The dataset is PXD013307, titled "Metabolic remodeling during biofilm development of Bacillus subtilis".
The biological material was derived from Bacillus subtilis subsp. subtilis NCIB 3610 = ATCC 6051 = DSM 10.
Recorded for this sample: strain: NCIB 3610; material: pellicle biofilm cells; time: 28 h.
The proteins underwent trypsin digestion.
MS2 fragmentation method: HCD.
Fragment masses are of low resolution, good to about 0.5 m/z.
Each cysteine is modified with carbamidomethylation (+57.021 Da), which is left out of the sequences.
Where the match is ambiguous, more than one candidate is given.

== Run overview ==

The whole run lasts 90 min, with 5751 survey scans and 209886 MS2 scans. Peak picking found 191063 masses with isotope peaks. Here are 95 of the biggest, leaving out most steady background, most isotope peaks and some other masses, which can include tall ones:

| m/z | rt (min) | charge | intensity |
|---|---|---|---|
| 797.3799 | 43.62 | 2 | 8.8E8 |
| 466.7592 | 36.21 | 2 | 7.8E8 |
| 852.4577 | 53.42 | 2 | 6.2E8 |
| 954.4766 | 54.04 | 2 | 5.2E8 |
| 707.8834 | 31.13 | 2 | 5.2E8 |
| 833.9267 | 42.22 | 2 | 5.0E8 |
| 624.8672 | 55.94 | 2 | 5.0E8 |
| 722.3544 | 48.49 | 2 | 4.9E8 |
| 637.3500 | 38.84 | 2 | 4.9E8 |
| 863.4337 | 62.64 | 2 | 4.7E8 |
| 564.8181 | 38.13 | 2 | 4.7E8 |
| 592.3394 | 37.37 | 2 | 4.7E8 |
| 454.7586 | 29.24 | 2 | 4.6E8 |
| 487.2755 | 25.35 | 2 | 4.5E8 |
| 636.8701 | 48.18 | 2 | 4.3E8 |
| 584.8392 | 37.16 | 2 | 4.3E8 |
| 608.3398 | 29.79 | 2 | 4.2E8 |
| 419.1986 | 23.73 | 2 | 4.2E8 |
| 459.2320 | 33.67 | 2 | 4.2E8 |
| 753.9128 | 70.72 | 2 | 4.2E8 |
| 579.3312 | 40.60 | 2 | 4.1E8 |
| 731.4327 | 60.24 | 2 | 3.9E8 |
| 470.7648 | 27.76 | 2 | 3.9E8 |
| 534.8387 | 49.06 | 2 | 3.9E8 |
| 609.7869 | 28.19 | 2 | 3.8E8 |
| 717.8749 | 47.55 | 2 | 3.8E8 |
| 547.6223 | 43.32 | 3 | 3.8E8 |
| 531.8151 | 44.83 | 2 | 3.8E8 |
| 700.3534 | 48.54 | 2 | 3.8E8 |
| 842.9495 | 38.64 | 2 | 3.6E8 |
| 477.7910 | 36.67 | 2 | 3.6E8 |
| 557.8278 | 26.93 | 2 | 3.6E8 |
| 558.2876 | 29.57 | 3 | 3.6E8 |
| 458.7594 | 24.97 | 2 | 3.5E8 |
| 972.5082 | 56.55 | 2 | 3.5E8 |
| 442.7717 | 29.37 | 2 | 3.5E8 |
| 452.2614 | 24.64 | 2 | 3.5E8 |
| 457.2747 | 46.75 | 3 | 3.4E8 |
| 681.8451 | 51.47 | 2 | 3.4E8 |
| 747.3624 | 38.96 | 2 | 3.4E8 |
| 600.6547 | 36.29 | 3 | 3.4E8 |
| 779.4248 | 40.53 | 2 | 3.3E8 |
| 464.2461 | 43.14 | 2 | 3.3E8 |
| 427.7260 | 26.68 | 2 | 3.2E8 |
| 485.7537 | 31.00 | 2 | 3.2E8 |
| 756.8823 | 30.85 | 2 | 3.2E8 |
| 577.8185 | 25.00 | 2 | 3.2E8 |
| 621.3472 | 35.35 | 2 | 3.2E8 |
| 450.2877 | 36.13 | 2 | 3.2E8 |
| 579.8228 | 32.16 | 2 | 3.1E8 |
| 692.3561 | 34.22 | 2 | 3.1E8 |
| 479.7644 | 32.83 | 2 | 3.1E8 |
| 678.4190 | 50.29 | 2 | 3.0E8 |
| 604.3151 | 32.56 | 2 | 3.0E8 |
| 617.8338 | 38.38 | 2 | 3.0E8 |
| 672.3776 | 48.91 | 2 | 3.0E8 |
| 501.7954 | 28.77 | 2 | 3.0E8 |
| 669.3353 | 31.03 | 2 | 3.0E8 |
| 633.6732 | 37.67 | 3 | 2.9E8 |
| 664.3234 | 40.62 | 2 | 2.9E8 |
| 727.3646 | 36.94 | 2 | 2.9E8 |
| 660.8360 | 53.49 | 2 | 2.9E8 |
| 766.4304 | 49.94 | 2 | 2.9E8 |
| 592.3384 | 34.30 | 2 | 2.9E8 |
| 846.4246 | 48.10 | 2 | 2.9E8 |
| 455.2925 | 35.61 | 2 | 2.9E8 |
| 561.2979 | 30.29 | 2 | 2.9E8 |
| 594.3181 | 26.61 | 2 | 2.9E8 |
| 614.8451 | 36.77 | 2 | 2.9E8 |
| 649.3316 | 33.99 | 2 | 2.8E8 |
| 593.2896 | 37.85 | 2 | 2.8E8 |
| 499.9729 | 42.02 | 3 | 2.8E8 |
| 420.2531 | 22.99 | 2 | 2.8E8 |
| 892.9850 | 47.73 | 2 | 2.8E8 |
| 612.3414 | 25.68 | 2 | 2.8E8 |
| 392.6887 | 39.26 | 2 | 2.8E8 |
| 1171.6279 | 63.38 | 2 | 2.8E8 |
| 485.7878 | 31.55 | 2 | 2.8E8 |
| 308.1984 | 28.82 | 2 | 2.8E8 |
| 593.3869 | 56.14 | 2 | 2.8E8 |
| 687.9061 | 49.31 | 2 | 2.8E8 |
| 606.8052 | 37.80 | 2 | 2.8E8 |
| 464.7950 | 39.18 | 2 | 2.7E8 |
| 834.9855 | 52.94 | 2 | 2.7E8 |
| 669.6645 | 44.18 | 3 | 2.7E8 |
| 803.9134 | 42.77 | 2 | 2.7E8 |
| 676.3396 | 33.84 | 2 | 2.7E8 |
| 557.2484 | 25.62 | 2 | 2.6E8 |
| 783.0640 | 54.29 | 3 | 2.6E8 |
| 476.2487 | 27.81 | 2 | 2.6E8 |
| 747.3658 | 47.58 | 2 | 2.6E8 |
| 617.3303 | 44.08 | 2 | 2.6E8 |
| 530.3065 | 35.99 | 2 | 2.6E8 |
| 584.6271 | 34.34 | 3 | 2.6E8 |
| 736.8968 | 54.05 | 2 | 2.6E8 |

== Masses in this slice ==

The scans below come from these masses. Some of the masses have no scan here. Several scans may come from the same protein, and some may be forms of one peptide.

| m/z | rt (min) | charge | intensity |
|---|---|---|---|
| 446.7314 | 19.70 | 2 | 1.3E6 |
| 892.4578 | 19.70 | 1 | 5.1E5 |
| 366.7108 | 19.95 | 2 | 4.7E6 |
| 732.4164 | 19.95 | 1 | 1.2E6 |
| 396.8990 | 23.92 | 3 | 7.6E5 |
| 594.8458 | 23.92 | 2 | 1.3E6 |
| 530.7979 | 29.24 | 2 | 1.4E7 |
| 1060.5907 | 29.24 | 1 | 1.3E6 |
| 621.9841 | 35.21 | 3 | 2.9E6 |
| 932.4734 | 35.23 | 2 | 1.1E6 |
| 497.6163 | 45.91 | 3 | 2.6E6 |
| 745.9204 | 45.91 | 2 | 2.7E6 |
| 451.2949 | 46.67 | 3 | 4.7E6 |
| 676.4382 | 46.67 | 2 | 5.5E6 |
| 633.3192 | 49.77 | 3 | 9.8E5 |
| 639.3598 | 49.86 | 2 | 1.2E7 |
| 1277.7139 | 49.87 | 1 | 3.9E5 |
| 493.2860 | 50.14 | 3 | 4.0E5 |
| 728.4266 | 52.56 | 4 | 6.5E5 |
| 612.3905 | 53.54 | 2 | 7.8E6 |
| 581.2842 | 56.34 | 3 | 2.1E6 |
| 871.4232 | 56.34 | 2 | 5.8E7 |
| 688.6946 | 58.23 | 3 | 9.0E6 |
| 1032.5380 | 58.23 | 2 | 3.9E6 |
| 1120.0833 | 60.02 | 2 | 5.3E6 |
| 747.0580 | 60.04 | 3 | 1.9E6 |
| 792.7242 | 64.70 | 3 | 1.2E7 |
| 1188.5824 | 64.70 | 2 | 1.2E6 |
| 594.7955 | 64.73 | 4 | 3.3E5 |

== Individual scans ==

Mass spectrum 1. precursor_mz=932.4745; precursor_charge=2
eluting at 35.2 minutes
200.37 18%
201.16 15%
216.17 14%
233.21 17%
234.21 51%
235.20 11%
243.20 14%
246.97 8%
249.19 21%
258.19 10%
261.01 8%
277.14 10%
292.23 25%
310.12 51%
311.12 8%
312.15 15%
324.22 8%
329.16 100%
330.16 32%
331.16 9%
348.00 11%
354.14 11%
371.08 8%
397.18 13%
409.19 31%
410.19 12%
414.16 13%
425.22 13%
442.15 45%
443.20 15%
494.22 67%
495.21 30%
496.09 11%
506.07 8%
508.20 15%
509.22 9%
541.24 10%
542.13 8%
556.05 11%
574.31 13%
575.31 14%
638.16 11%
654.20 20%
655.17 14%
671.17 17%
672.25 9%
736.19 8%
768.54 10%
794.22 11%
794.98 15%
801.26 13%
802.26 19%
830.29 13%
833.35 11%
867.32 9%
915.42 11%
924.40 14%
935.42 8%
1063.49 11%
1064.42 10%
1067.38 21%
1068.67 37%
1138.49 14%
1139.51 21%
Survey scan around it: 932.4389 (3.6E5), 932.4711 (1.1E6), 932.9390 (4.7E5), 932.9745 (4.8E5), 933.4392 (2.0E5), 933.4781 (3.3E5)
Match: IYKTDDENTLYVVYK
Match probability: 99%
Annotated peaks: a2 at 249.19, b2 at 277.14, y2 at 310.12, y3 at 409.19, b4 at 506.07, y4 at 508.20, y5-NH3 at 654.20, y5 at 671.17, y5 isotope at 672.25, b6 at 736.19, b9-NH3 at 1063.49

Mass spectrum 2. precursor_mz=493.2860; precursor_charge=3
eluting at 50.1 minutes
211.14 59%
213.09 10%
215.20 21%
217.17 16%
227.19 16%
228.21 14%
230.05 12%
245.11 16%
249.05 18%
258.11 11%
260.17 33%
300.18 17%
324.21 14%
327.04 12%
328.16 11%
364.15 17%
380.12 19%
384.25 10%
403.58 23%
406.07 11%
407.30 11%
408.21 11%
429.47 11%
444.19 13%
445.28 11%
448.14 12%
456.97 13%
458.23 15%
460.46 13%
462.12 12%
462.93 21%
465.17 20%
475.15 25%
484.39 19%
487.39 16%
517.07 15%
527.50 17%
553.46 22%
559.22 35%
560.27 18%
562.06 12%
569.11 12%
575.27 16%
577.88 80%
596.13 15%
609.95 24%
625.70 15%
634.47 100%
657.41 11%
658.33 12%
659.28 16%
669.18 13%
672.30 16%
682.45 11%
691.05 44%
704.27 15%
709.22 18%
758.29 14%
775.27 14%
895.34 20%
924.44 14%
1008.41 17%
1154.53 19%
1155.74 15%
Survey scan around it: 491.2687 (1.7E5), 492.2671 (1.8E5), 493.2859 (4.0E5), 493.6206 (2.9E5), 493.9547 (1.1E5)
Match: PLITEDHIWLLK
Match probability: 99%
Annotated peaks: b2 at 211.14, y2 at 260.17, b3 at 324.21, b7++ at 403.58, b8++ at 460.46, y7++ at 462.93, precursor-H2O+++ at 487.39, y8++ at 527.50, b9++ at 553.46, y4 at 559.22, y4 isotope at 560.27, y9++ at 577.88, b10++ at 609.95, y10++ at 634.47, b6 at 669.18, y5 at 672.30, y11++ at 691.05, y7 at 924.44, y9 at 1154.53

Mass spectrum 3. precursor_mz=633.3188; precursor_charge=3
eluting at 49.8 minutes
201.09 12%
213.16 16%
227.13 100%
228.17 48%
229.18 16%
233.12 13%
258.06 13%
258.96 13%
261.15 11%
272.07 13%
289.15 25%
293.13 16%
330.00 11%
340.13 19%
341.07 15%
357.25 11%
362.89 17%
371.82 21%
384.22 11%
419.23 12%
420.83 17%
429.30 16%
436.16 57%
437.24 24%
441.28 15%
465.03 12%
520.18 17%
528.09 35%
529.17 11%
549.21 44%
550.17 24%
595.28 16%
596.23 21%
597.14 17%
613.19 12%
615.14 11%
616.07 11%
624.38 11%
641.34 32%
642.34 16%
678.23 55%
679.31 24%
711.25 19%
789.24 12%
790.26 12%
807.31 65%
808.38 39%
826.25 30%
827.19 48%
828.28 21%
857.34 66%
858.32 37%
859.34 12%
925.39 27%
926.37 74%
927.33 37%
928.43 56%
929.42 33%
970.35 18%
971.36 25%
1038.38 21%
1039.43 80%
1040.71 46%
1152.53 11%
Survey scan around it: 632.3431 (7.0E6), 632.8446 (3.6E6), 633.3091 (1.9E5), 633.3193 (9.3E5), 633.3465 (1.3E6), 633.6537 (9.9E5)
Match: RNLGSLTDAYEEIFNR
Match probability: 99%
Annotated peaks: y2-NH3 at 272.07, y2 at 289.15, b7++ at 371.82, b3 at 384.22, b8++ at 429.30, y3 at 436.16, b4 at 441.28, b5 at 528.09, b5 isotope at 529.17, y4 at 549.21, b6 at 641.34, b6 isotope at 642.34, y5 at 678.23, y5 isotope at 679.31, y6-NH3 at 790.26, y6 at 807.31, y6 isotope at 808.38, b8 at 857.34, b8 isotope at 858.32, b9 at 928.43, b9 isotope at 929.42, y7 at 970.35

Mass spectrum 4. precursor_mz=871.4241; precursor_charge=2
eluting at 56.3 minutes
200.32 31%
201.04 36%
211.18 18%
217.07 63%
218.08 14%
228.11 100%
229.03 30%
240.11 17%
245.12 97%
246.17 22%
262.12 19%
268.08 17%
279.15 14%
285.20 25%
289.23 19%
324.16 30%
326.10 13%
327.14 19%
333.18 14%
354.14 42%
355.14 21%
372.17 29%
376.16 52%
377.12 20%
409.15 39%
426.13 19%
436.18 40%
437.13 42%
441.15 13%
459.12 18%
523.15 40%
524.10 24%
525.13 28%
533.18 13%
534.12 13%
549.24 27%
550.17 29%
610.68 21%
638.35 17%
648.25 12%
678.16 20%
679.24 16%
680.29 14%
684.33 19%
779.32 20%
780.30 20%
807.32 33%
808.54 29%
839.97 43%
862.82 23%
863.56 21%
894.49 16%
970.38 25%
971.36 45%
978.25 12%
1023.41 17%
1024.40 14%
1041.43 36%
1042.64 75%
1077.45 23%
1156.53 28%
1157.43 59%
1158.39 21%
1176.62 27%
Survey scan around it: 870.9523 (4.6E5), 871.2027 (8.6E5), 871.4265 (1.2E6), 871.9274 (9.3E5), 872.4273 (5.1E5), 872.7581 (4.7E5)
Compared with scan 3, the neutral mass is about 156.10 Da lighter. Shared peaks include that scan's y2, y3, y4, y6 and y7. Moved by the same mass: that scan's b3 to 228.11 (b2 here), b4 to 285.20 (b3 here), b5 to 372.17 (b4 here).
Match: NLGSLTDAYEEIFNR
Match probability: 99%
Annotated peaks: b2 at 228.11, b3-NH3 at 268.08, b3 at 285.20, y2 at 289.23, b4-H2O at 354.14, b4 at 372.17, y3 at 436.18, y4 at 549.24, b7-NH3 at 684.33, y6 at 807.32, y7 at 970.38, y8-H2O at 1023.41, y8 at 1041.43, y9 at 1156.53

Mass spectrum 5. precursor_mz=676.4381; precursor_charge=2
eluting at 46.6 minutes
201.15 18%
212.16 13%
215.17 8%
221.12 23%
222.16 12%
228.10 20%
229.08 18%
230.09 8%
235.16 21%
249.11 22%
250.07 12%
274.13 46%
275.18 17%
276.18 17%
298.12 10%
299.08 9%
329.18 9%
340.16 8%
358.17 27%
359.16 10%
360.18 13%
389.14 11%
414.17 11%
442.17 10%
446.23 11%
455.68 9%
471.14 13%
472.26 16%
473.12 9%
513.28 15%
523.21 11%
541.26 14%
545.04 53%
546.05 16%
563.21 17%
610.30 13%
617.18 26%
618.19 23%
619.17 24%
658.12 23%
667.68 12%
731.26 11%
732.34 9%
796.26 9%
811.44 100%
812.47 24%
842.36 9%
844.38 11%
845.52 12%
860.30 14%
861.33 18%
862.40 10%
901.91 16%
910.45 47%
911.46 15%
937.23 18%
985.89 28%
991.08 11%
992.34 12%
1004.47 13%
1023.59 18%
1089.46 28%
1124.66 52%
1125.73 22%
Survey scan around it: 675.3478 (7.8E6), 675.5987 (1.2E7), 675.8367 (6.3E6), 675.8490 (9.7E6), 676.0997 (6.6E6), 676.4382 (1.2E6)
Match: KVTIVPLEVVVR
Match probability: 99%
Annotated peaks: b2 at 228.10, y2 at 274.13, b3 at 329.18, a4 at 414.17, b4 at 442.17, y4 at 472.26, a5 at 513.28, b5-H2O at 523.21, b5 at 541.26, y7 at 811.44, y7 isotope at 812.47, y8 at 910.45, y8 isotope at 911.46, y9 at 1023.59, y10 at 1124.66, y10 isotope at 1125.73

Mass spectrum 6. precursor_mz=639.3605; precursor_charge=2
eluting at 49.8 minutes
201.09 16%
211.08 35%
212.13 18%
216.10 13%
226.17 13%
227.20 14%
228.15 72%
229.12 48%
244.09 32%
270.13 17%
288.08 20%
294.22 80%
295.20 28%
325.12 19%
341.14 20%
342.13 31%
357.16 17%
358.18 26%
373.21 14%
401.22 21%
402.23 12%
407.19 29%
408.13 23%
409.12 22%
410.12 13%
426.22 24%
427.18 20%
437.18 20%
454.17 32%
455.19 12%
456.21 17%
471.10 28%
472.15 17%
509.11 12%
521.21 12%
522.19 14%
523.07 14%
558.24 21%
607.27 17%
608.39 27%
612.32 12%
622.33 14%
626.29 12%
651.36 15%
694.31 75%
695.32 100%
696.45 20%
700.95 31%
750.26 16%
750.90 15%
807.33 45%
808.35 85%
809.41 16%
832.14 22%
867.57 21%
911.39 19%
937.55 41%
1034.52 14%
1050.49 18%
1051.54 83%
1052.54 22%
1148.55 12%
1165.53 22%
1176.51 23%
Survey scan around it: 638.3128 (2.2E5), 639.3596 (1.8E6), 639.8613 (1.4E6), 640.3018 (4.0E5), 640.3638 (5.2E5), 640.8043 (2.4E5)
Match: LNNEISSLIFK
Match probability: 99%
Annotated peaks: b2-NH3 at 211.08, b2 at 228.15, y2 at 294.22, b3-NH3 at 325.12, b3 at 342.13, y3 at 407.19, b4-NH3 at 454.17, b4-NH3 isotope at 455.19, b4 at 471.10, y5 at 607.27, y6 at 694.31, y7 at 807.33, y9 at 1050.49

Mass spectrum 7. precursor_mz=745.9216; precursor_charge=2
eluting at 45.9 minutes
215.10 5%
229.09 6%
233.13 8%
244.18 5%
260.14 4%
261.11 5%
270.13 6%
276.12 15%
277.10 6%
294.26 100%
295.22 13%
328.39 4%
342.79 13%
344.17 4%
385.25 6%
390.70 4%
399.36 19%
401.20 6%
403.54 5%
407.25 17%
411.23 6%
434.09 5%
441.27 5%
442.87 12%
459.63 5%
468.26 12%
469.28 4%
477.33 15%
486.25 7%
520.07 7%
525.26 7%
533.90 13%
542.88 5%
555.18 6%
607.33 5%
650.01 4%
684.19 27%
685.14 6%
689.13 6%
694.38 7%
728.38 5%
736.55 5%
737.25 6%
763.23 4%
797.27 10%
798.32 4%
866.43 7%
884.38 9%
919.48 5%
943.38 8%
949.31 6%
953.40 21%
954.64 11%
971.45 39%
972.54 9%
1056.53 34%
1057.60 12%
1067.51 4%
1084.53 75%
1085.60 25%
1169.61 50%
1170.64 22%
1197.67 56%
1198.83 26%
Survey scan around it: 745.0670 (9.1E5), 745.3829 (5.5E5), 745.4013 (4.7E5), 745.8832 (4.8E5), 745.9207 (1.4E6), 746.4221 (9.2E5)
Relative to scan 6, the neutral mass is about 213.12 Da heavier. The peaks in common include scan 6's y2, y3, y5 and y6. Moved by the same mass: that scan's b2 to 441.27 (b4 here), b3 to 555.18 (b5 here), b4 to 684.19 (b6 here).
Match: GRLNNEISSLIFK
Match probability: 99%
Annotated peaks: y2-H2O at 276.12, y2 at 294.26, b6++ at 342.79, b7++ at 399.36, y3 at 407.25, b4 at 441.27, b8++ at 442.87, b9-H2O++ at 477.33, b10-H2O++ at 533.90, b5 at 555.18, y5 at 607.33, b6 at 684.19, b6 isotope at 685.14, y6 at 694.38, b7 at 797.27, b7 isotope at 798.32, b8-H2O at 866.43, b8 at 884.38, y8-NH3 at 919.48, b9-H2O at 953.40, b9 at 971.45, b9 isotope at 972.54, a10 at 1056.53, b10-NH3 at 1067.51, b10 at 1084.53, b10 isotope at 1085.60, a11 at 1169.61, b11 at 1197.67, b11 isotope at 1198.83

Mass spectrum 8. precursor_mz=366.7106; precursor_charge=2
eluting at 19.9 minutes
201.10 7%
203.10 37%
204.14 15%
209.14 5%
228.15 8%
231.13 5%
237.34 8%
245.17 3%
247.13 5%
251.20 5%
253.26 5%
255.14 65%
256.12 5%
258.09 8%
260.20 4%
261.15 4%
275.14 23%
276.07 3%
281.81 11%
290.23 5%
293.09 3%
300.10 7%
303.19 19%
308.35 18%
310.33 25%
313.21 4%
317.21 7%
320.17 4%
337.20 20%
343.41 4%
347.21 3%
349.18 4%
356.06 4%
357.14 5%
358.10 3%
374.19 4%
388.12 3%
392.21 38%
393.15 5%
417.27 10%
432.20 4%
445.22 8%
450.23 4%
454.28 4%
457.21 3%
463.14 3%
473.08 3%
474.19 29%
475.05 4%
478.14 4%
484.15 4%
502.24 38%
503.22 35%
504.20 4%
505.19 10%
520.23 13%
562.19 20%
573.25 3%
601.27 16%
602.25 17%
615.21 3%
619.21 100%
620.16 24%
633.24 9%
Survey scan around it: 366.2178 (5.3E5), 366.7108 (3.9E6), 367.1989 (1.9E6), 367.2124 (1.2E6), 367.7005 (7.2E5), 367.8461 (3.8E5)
Match: LGGIHHV
Match probability: 99%
Annotated peaks: b3 at 228.15, y2 at 255.14, y5++ at 281.81, b6++ at 308.35, y6++ at 310.33, y3-H2O at 374.19, y3 at 392.21, y3 isotope at 393.15, b5 at 478.14, y4 at 505.19, y5 at 562.19, b6 at 615.21, y6 at 619.21, y6 isotope at 620.16

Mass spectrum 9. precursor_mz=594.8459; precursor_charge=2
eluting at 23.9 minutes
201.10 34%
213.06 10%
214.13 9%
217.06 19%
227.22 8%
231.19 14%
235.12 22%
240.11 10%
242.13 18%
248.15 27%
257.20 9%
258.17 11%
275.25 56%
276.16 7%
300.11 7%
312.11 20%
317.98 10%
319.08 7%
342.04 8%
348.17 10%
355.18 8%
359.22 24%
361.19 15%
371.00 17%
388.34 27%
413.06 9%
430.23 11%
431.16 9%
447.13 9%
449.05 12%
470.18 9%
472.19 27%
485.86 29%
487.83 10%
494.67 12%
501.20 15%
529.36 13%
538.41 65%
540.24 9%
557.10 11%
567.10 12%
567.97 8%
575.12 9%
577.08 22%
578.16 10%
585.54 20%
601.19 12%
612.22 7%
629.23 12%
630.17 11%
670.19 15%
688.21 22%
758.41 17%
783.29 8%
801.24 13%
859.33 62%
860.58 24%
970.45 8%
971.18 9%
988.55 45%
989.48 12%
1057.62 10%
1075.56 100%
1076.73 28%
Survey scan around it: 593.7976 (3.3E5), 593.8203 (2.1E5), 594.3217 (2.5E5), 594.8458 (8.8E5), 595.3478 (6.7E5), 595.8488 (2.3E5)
Match: ISETEQLIKK
Match probability: 99%
Annotated peaks: b2 at 201.10, y2-H2O at 257.20, y2-NH3 at 258.17, y2 at 275.25, b3-H2O at 312.11, y3 at 388.34, b4-H2O at 413.06, y7++ at 430.23, y4 at 501.20, y9++ at 538.41, y5-NH3 at 612.22, y5 at 629.23, b6-H2O at 670.19, b6 at 688.21, y6 at 758.41, b7-H2O at 783.29, b7 at 801.24, y7 at 859.33, y8-H2O at 970.45, y8 at 988.55, y8 isotope at 989.48, y9 at 1075.56, y9 isotope at 1076.73

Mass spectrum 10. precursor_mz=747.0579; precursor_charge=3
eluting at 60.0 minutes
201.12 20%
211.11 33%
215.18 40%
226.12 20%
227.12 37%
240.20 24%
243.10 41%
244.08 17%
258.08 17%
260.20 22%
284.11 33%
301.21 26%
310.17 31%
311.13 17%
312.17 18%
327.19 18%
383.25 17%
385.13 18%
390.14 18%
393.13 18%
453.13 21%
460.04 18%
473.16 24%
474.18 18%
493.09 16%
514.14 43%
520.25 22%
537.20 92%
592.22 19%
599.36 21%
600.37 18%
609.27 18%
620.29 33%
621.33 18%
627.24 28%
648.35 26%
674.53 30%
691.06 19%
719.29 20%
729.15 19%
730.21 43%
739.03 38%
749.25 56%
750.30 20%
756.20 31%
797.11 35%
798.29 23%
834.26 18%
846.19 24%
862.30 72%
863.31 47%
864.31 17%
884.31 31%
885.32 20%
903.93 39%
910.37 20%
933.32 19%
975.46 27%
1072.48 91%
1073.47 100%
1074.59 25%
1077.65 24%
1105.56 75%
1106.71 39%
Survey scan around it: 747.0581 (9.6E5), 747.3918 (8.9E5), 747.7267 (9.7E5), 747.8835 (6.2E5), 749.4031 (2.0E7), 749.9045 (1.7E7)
Match: LGIPEGTELEQPIIEFYYK
Match probability: 99%
Annotated peaks: b3 at 284.11, y2 at 310.17, y3 at 473.16, b10++ at 520.25, y4 at 620.29, y5 at 749.25, y5 isotope at 750.30, y6 at 862.30, y6 isotope at 863.31, b16++ at 884.31, b9 at 910.37, y7 at 975.46, y8 at 1072.48

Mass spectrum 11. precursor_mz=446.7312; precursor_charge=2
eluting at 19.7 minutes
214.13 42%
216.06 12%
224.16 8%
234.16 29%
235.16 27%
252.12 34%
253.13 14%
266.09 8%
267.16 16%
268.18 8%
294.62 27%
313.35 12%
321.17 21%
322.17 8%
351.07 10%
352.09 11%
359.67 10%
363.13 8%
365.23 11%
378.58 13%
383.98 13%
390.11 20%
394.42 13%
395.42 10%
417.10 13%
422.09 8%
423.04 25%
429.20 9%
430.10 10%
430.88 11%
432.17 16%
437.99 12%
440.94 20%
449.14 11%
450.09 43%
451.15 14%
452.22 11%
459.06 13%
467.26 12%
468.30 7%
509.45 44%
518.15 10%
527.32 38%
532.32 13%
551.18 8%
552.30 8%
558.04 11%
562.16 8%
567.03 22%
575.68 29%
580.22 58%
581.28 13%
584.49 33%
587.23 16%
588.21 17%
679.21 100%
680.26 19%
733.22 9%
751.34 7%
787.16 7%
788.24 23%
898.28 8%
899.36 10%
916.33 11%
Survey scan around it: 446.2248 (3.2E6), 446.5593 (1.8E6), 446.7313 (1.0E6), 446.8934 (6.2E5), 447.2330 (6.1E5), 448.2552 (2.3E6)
Match: NVVAGSMSK
Match probability: 99%
Annotated peaks: b2 at 214.13, y2 at 234.16, b3 at 313.35, y3 at 365.23, precursor-H2O++ at 437.99, y5 at 509.45, y6 at 580.22, y6 isotope at 581.28, y7 at 679.21, y7 isotope at 680.26

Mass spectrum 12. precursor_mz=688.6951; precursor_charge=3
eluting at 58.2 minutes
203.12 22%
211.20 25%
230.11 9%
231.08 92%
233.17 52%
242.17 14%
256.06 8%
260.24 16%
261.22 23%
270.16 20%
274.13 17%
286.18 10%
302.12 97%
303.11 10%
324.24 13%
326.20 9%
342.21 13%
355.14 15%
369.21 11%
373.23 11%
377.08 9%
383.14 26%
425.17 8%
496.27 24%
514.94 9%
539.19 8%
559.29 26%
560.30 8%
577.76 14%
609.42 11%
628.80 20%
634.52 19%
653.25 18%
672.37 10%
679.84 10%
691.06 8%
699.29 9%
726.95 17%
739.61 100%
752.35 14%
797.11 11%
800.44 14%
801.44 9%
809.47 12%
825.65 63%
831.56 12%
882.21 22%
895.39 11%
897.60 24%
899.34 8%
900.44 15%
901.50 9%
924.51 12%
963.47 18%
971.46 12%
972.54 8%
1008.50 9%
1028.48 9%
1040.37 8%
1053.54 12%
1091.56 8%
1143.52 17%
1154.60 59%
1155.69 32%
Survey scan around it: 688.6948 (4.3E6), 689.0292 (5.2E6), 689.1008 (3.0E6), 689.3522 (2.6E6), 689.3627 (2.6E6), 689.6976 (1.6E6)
Relative to scan 2, the neutral mass is about 586.23 Da heavier. Shared peaks include scan 2's y2, y5, y7, y9, y9++, y10++ and y11++.
Match: DDALGDPLITEDHIWLLK
Match probability: 99%
Annotated peaks: a2 at 203.12, b2 at 231.08, y2-H2O at 242.17, y2 at 260.24, a3 at 274.13, b3 at 302.12, y3 at 373.23, y4 or a6 at 559.29, y9++ at 577.76, y10++ at 634.52, y5 at 672.37, y11++ at 691.06, y12++ at 739.61, y13++ at 797.11, y6 at 809.47, y14++ at 825.65, y15++ at 882.21, y7 at 924.51, y8 at 1053.54, y9 at 1154.60, y9 isotope at 1155.69

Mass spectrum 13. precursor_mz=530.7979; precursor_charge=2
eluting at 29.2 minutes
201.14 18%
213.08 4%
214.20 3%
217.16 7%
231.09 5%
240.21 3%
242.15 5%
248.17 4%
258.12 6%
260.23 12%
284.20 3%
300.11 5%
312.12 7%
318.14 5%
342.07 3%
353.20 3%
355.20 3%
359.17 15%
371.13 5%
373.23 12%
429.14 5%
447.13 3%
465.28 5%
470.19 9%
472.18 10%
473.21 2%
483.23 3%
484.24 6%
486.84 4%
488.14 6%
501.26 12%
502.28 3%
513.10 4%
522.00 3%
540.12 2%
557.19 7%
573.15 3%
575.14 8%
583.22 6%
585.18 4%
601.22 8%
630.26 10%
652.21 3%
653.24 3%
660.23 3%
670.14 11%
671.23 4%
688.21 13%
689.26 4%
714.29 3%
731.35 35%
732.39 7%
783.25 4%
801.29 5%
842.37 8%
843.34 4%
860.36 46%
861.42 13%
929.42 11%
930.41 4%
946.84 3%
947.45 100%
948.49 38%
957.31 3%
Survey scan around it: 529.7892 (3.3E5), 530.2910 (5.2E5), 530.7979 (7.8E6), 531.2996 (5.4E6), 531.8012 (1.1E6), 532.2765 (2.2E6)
Compared with scan 9, this peptide measures about 128.10 Da lighter. Shared peaks include scan 9's b2, b6 and b7. Shifted by that mass: that scan's y3 to 260.23 (y2 here), y4 to 373.23 (y3 here), y5 to 501.26 (y4 here), y6 to 630.26 (y5 here), y7 to 731.35 (y6 here).
Match: ISETEQLIK
Match probability: 99%
Annotated peaks: b2 at 201.14, y2-H2O at 242.15, y2 at 260.23, b3-H2O at 312.12, y3-H2O at 355.20, y3 at 373.23, y4-H2O at 483.23, y4-NH3 at 484.24, y4 at 501.26, y4 isotope at 502.28, y5 at 630.26, a6 at 660.23, b6-H2O at 670.14, b6 at 688.21, b6 isotope at 689.26, y6-NH3 at 714.29, y6 at 731.35, y6 isotope at 732.39, b7-H2O at 783.25, b7 at 801.29, y7-H2O at 842.37, y7 at 860.36, y7 isotope at 861.42, y8-H2O at 929.42, y8 at 947.45, y8 isotope at 948.49

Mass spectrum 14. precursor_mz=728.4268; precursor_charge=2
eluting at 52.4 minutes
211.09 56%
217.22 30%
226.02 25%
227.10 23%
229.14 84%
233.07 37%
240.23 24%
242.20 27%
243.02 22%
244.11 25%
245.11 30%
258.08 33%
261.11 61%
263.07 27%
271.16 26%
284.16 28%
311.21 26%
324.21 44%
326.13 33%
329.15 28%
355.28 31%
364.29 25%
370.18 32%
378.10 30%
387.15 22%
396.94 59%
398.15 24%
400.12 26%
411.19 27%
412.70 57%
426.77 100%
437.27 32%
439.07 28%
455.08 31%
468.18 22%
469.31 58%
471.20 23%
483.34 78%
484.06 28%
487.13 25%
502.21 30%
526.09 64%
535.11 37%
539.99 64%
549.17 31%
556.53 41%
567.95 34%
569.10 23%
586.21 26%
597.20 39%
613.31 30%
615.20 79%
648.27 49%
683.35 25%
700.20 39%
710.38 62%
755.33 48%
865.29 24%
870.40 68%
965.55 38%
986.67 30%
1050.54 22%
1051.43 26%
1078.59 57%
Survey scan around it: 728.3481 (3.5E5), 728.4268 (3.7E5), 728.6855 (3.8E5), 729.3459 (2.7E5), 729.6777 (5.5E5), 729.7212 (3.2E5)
Match: not identified

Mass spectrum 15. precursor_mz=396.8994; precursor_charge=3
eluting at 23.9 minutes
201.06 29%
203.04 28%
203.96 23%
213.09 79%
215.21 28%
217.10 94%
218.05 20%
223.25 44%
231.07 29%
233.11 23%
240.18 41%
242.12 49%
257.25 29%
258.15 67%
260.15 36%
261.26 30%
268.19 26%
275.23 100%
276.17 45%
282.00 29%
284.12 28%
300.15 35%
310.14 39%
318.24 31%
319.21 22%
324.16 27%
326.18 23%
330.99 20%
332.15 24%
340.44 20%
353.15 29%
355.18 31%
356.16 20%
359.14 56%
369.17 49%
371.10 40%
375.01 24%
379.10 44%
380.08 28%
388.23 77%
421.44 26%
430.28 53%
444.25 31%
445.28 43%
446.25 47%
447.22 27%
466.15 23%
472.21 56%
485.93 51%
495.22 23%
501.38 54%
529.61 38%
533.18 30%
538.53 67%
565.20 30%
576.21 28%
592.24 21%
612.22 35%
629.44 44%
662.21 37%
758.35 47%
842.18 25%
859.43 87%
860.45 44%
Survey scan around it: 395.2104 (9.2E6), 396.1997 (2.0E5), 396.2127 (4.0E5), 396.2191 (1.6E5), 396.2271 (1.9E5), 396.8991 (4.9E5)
Same neutral mass as scan 9, at another charge and at about the same time. Shared peaks include that scan's b2, y2, y3, y4, y5, y7, y7++ and y9++.
Match: ISETEQLIKK
Match probability: 99%
Annotated peaks: b2 at 201.06, y2-H2O at 257.25, y2 at 275.23, y3 at 388.23, y7++ at 430.28, y8++ at 495.22, y4 at 501.38, y9++ at 538.53, y5 at 629.44, y7 at 859.43, y7 isotope at 860.45

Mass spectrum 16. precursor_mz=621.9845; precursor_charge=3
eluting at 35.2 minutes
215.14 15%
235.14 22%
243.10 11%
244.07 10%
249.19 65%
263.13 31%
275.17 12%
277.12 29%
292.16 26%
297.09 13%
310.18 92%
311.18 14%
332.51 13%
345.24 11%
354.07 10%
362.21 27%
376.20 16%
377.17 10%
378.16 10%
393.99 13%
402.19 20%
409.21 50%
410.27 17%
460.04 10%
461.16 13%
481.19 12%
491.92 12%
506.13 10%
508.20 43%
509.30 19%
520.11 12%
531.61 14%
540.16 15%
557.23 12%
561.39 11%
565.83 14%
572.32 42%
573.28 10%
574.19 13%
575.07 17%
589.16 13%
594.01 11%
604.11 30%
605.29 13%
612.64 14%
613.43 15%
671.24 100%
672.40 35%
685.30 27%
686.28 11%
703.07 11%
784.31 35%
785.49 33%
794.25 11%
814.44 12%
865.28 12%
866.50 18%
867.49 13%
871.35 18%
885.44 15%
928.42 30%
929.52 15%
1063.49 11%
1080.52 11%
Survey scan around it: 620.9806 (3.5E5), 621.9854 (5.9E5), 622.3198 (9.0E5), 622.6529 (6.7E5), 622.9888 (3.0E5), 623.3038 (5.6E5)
Same neutral mass as scan 1, in a different charge state and at about the same time. The peaks in common include scan 1's b2, b4, y2, y3, y4 and y5.
Match: IYKTDDENTLYVVYK
Match probability: 99%
Annotated peaks: a2 at 249.19, b2 at 277.12, y2-H2O at 292.16, y2 at 310.18, y3 at 409.21, y3 isotope at 410.27, b4 at 506.13, y4 at 508.20, y4 isotope at 509.30, y5 at 671.24, y5 isotope at 672.40, y6 at 784.31, y13++ at 794.25, b7 at 865.28, y7 at 885.44, b9 at 1080.52

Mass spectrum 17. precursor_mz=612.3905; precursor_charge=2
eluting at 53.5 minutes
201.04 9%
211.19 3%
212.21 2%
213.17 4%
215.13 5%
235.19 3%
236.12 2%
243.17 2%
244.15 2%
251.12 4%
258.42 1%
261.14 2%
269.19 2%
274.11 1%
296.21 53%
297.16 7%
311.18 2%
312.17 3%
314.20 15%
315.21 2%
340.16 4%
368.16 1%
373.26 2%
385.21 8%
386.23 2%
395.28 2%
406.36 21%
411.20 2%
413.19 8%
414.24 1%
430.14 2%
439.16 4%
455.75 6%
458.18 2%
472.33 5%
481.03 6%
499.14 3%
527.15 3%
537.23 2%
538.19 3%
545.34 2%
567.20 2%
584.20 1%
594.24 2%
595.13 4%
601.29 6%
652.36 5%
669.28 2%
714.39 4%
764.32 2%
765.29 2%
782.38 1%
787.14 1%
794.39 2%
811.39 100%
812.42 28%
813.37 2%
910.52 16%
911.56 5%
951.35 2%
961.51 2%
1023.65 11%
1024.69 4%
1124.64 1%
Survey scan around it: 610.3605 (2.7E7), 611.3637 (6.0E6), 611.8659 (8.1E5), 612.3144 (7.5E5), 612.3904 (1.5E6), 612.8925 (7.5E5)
Relative to scan 5, this peptide measures about 128.10 Da lighter. The peaks in common include that scan's y2, y4, y7, y8 and y9. Moved by the same mass: scan 5's b3 to 201.04 (b2 here), b4 to 314.20 (b3 here), b5 to 413.19 (b4 here).
Match: VTIVPLEVVVR
Match probability: 99%
Annotated peaks: b2 at 201.04, y2 at 274.11, b3-H2O at 296.21, b3 at 314.20, y3 at 373.26, a4 at 385.21, y7++ at 406.36, b4 at 413.19, b4 isotope at 414.24, y8++ at 455.75, y4 at 472.33, y5 at 601.29, y6 at 714.39, y7 at 811.39, y7 isotope at 812.42, y8 at 910.52, y8 isotope at 911.56, y9 at 1023.65, y9 isotope at 1024.69

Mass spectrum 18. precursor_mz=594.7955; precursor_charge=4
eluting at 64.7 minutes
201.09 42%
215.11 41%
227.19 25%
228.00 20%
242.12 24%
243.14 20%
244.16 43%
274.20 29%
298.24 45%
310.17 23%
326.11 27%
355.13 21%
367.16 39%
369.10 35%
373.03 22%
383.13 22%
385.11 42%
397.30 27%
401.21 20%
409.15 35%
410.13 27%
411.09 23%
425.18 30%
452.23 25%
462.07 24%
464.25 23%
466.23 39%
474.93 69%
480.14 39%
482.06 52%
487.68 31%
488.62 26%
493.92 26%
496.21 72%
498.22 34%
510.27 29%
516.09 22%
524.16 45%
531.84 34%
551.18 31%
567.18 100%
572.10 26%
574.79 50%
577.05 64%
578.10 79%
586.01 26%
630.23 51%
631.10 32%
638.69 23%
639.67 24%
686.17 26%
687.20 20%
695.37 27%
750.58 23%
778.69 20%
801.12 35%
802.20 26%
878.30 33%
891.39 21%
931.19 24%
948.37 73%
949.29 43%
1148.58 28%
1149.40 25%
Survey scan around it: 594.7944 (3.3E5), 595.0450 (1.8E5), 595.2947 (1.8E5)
Match: SITTIVNEELQSIFDDCHVR
Match probability: 99%
Annotated peaks: b2 at 201.09, y2 at 274.20, y6++ at 401.21, y11+++ at 464.25, y7++ at 474.93, b5-H2O at 498.22, b5 at 516.09, b10++ at 551.18, y9++ at 574.79, y10++ at 638.69, y5 at 686.17, y11++ at 695.37, y6 at 801.12, y15++ at 931.19, y7 at 948.37, y7 isotope at 949.29, y9 at 1148.58, y9 isotope at 1149.40

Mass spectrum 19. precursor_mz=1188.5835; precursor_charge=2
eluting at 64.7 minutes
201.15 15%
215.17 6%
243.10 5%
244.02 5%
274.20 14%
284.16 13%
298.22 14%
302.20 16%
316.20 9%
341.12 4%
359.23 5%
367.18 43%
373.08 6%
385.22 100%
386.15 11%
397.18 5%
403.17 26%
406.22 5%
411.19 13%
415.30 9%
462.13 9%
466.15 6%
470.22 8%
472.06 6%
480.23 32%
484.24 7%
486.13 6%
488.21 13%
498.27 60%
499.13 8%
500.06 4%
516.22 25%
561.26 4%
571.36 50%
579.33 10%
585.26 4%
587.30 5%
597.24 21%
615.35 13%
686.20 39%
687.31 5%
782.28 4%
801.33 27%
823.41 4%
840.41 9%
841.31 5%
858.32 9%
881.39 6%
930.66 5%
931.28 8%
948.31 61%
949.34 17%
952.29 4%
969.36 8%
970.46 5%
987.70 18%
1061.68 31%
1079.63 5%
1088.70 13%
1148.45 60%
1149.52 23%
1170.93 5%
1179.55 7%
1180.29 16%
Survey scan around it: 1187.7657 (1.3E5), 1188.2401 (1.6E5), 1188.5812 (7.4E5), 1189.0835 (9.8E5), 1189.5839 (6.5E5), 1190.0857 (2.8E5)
The same neutral mass as scan 18, in a different charge state and at about the same time. Recurring here: scan 18's b2, b5, y5, y6, y7 and y9.
Match: SITTIVNEELQSIFDDCHVR
Match probability: 99%
Annotated peaks: b2 at 201.15, y2 or a3 at 274.20, b3-H2O at 284.16, b3 at 302.20, b4-H2O at 385.22, b4-H2O isotope at 386.15, b4 at 403.17, y3 at 411.19, a5 at 488.21, b5-H2O at 498.27, b5-H2O isotope at 499.13, b5 at 516.22, y4 at 571.36, a6 at 587.30, b6-H2O at 597.24, b6 at 615.35, y5 at 686.20, y5 isotope at 687.31, y6 at 801.33, b8-H2O at 840.41, b8 at 858.32, y14++ at 881.39, y7 at 948.31, y7 isotope at 949.34, b9-H2O at 969.36, b9 or y16++ at 987.70, y8 at 1061.68, y18++ at 1088.70, y9 at 1148.45, y9 isotope at 1149.52, precursor-H2O++ at 1179.55

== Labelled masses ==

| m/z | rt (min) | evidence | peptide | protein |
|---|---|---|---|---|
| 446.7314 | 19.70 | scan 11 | NVVAGSMSK | purC |
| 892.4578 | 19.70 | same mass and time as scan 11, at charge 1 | NVVAGSMSK | purC |
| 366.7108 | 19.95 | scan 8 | LGGIHHV | purC |
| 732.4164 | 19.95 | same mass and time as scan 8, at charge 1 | LGGIHHV | purC |
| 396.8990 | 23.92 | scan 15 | ISETEQLIKK | purC |
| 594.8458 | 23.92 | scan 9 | ISETEQLIKK | purC |
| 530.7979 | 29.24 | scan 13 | ISETEQLIK | purC |
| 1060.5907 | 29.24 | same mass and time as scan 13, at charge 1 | ISETEQLIK | purC |
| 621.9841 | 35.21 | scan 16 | IYKTDDENTLYVVYK | purC |
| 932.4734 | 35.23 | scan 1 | IYKTDDENTLYVVYK | purC |
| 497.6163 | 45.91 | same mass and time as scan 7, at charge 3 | GRLNNEISSLIFK | purC |
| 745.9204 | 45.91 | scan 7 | GRLNNEISSLIFK | purC |
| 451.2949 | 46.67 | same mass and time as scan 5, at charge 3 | KVTIVPLEVVVR | purC |
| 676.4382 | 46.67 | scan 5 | KVTIVPLEVVVR | purC |
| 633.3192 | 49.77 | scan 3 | RNLGSLTDAYEEIFNR | purC |
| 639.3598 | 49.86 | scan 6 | LNNEISSLIFK | purC |
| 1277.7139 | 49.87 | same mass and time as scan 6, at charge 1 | LNNEISSLIFK | purC |
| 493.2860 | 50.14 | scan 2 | PLITEDHIWLLK | purC |
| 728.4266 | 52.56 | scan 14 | unknown | - |
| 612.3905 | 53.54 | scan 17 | VTIVPLEVVVR | purC |
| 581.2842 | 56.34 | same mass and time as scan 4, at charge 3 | NLGSLTDAYEEIFNR | purC |
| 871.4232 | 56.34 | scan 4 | NLGSLTDAYEEIFNR | purC |
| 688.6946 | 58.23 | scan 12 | DDALGDPLITEDHIWLLK | purC |
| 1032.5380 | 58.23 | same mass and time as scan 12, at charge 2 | DDALGDPLITEDHIWLLK | purC |
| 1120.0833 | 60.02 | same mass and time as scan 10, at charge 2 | LGIPEGTELEQPIIEFYYK | purC |
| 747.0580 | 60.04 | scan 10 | LGIPEGTELEQPIIEFYYK | purC |
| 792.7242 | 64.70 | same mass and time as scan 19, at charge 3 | SITTIVNEELQSIFDDCHVR | purC |
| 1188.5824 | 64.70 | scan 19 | SITTIVNEELQSIFDDCHVR | purC |
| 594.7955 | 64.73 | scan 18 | SITTIVNEELQSIFDDCHVR | purC |

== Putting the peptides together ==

- Scans 1, 2, 3, 4, 5, 6, 7, 8, 9, 10, 11, 12, 13, 15, 16, 17, 18 and 19: 15 peptides of Phosphoribosylaminoimidazole-succinocarboxamide synthase (purC, P12046). These scans cover residues 17-31, 49-61, 76-105, 107-143, 155-174 and 219-241 of its 241 residues.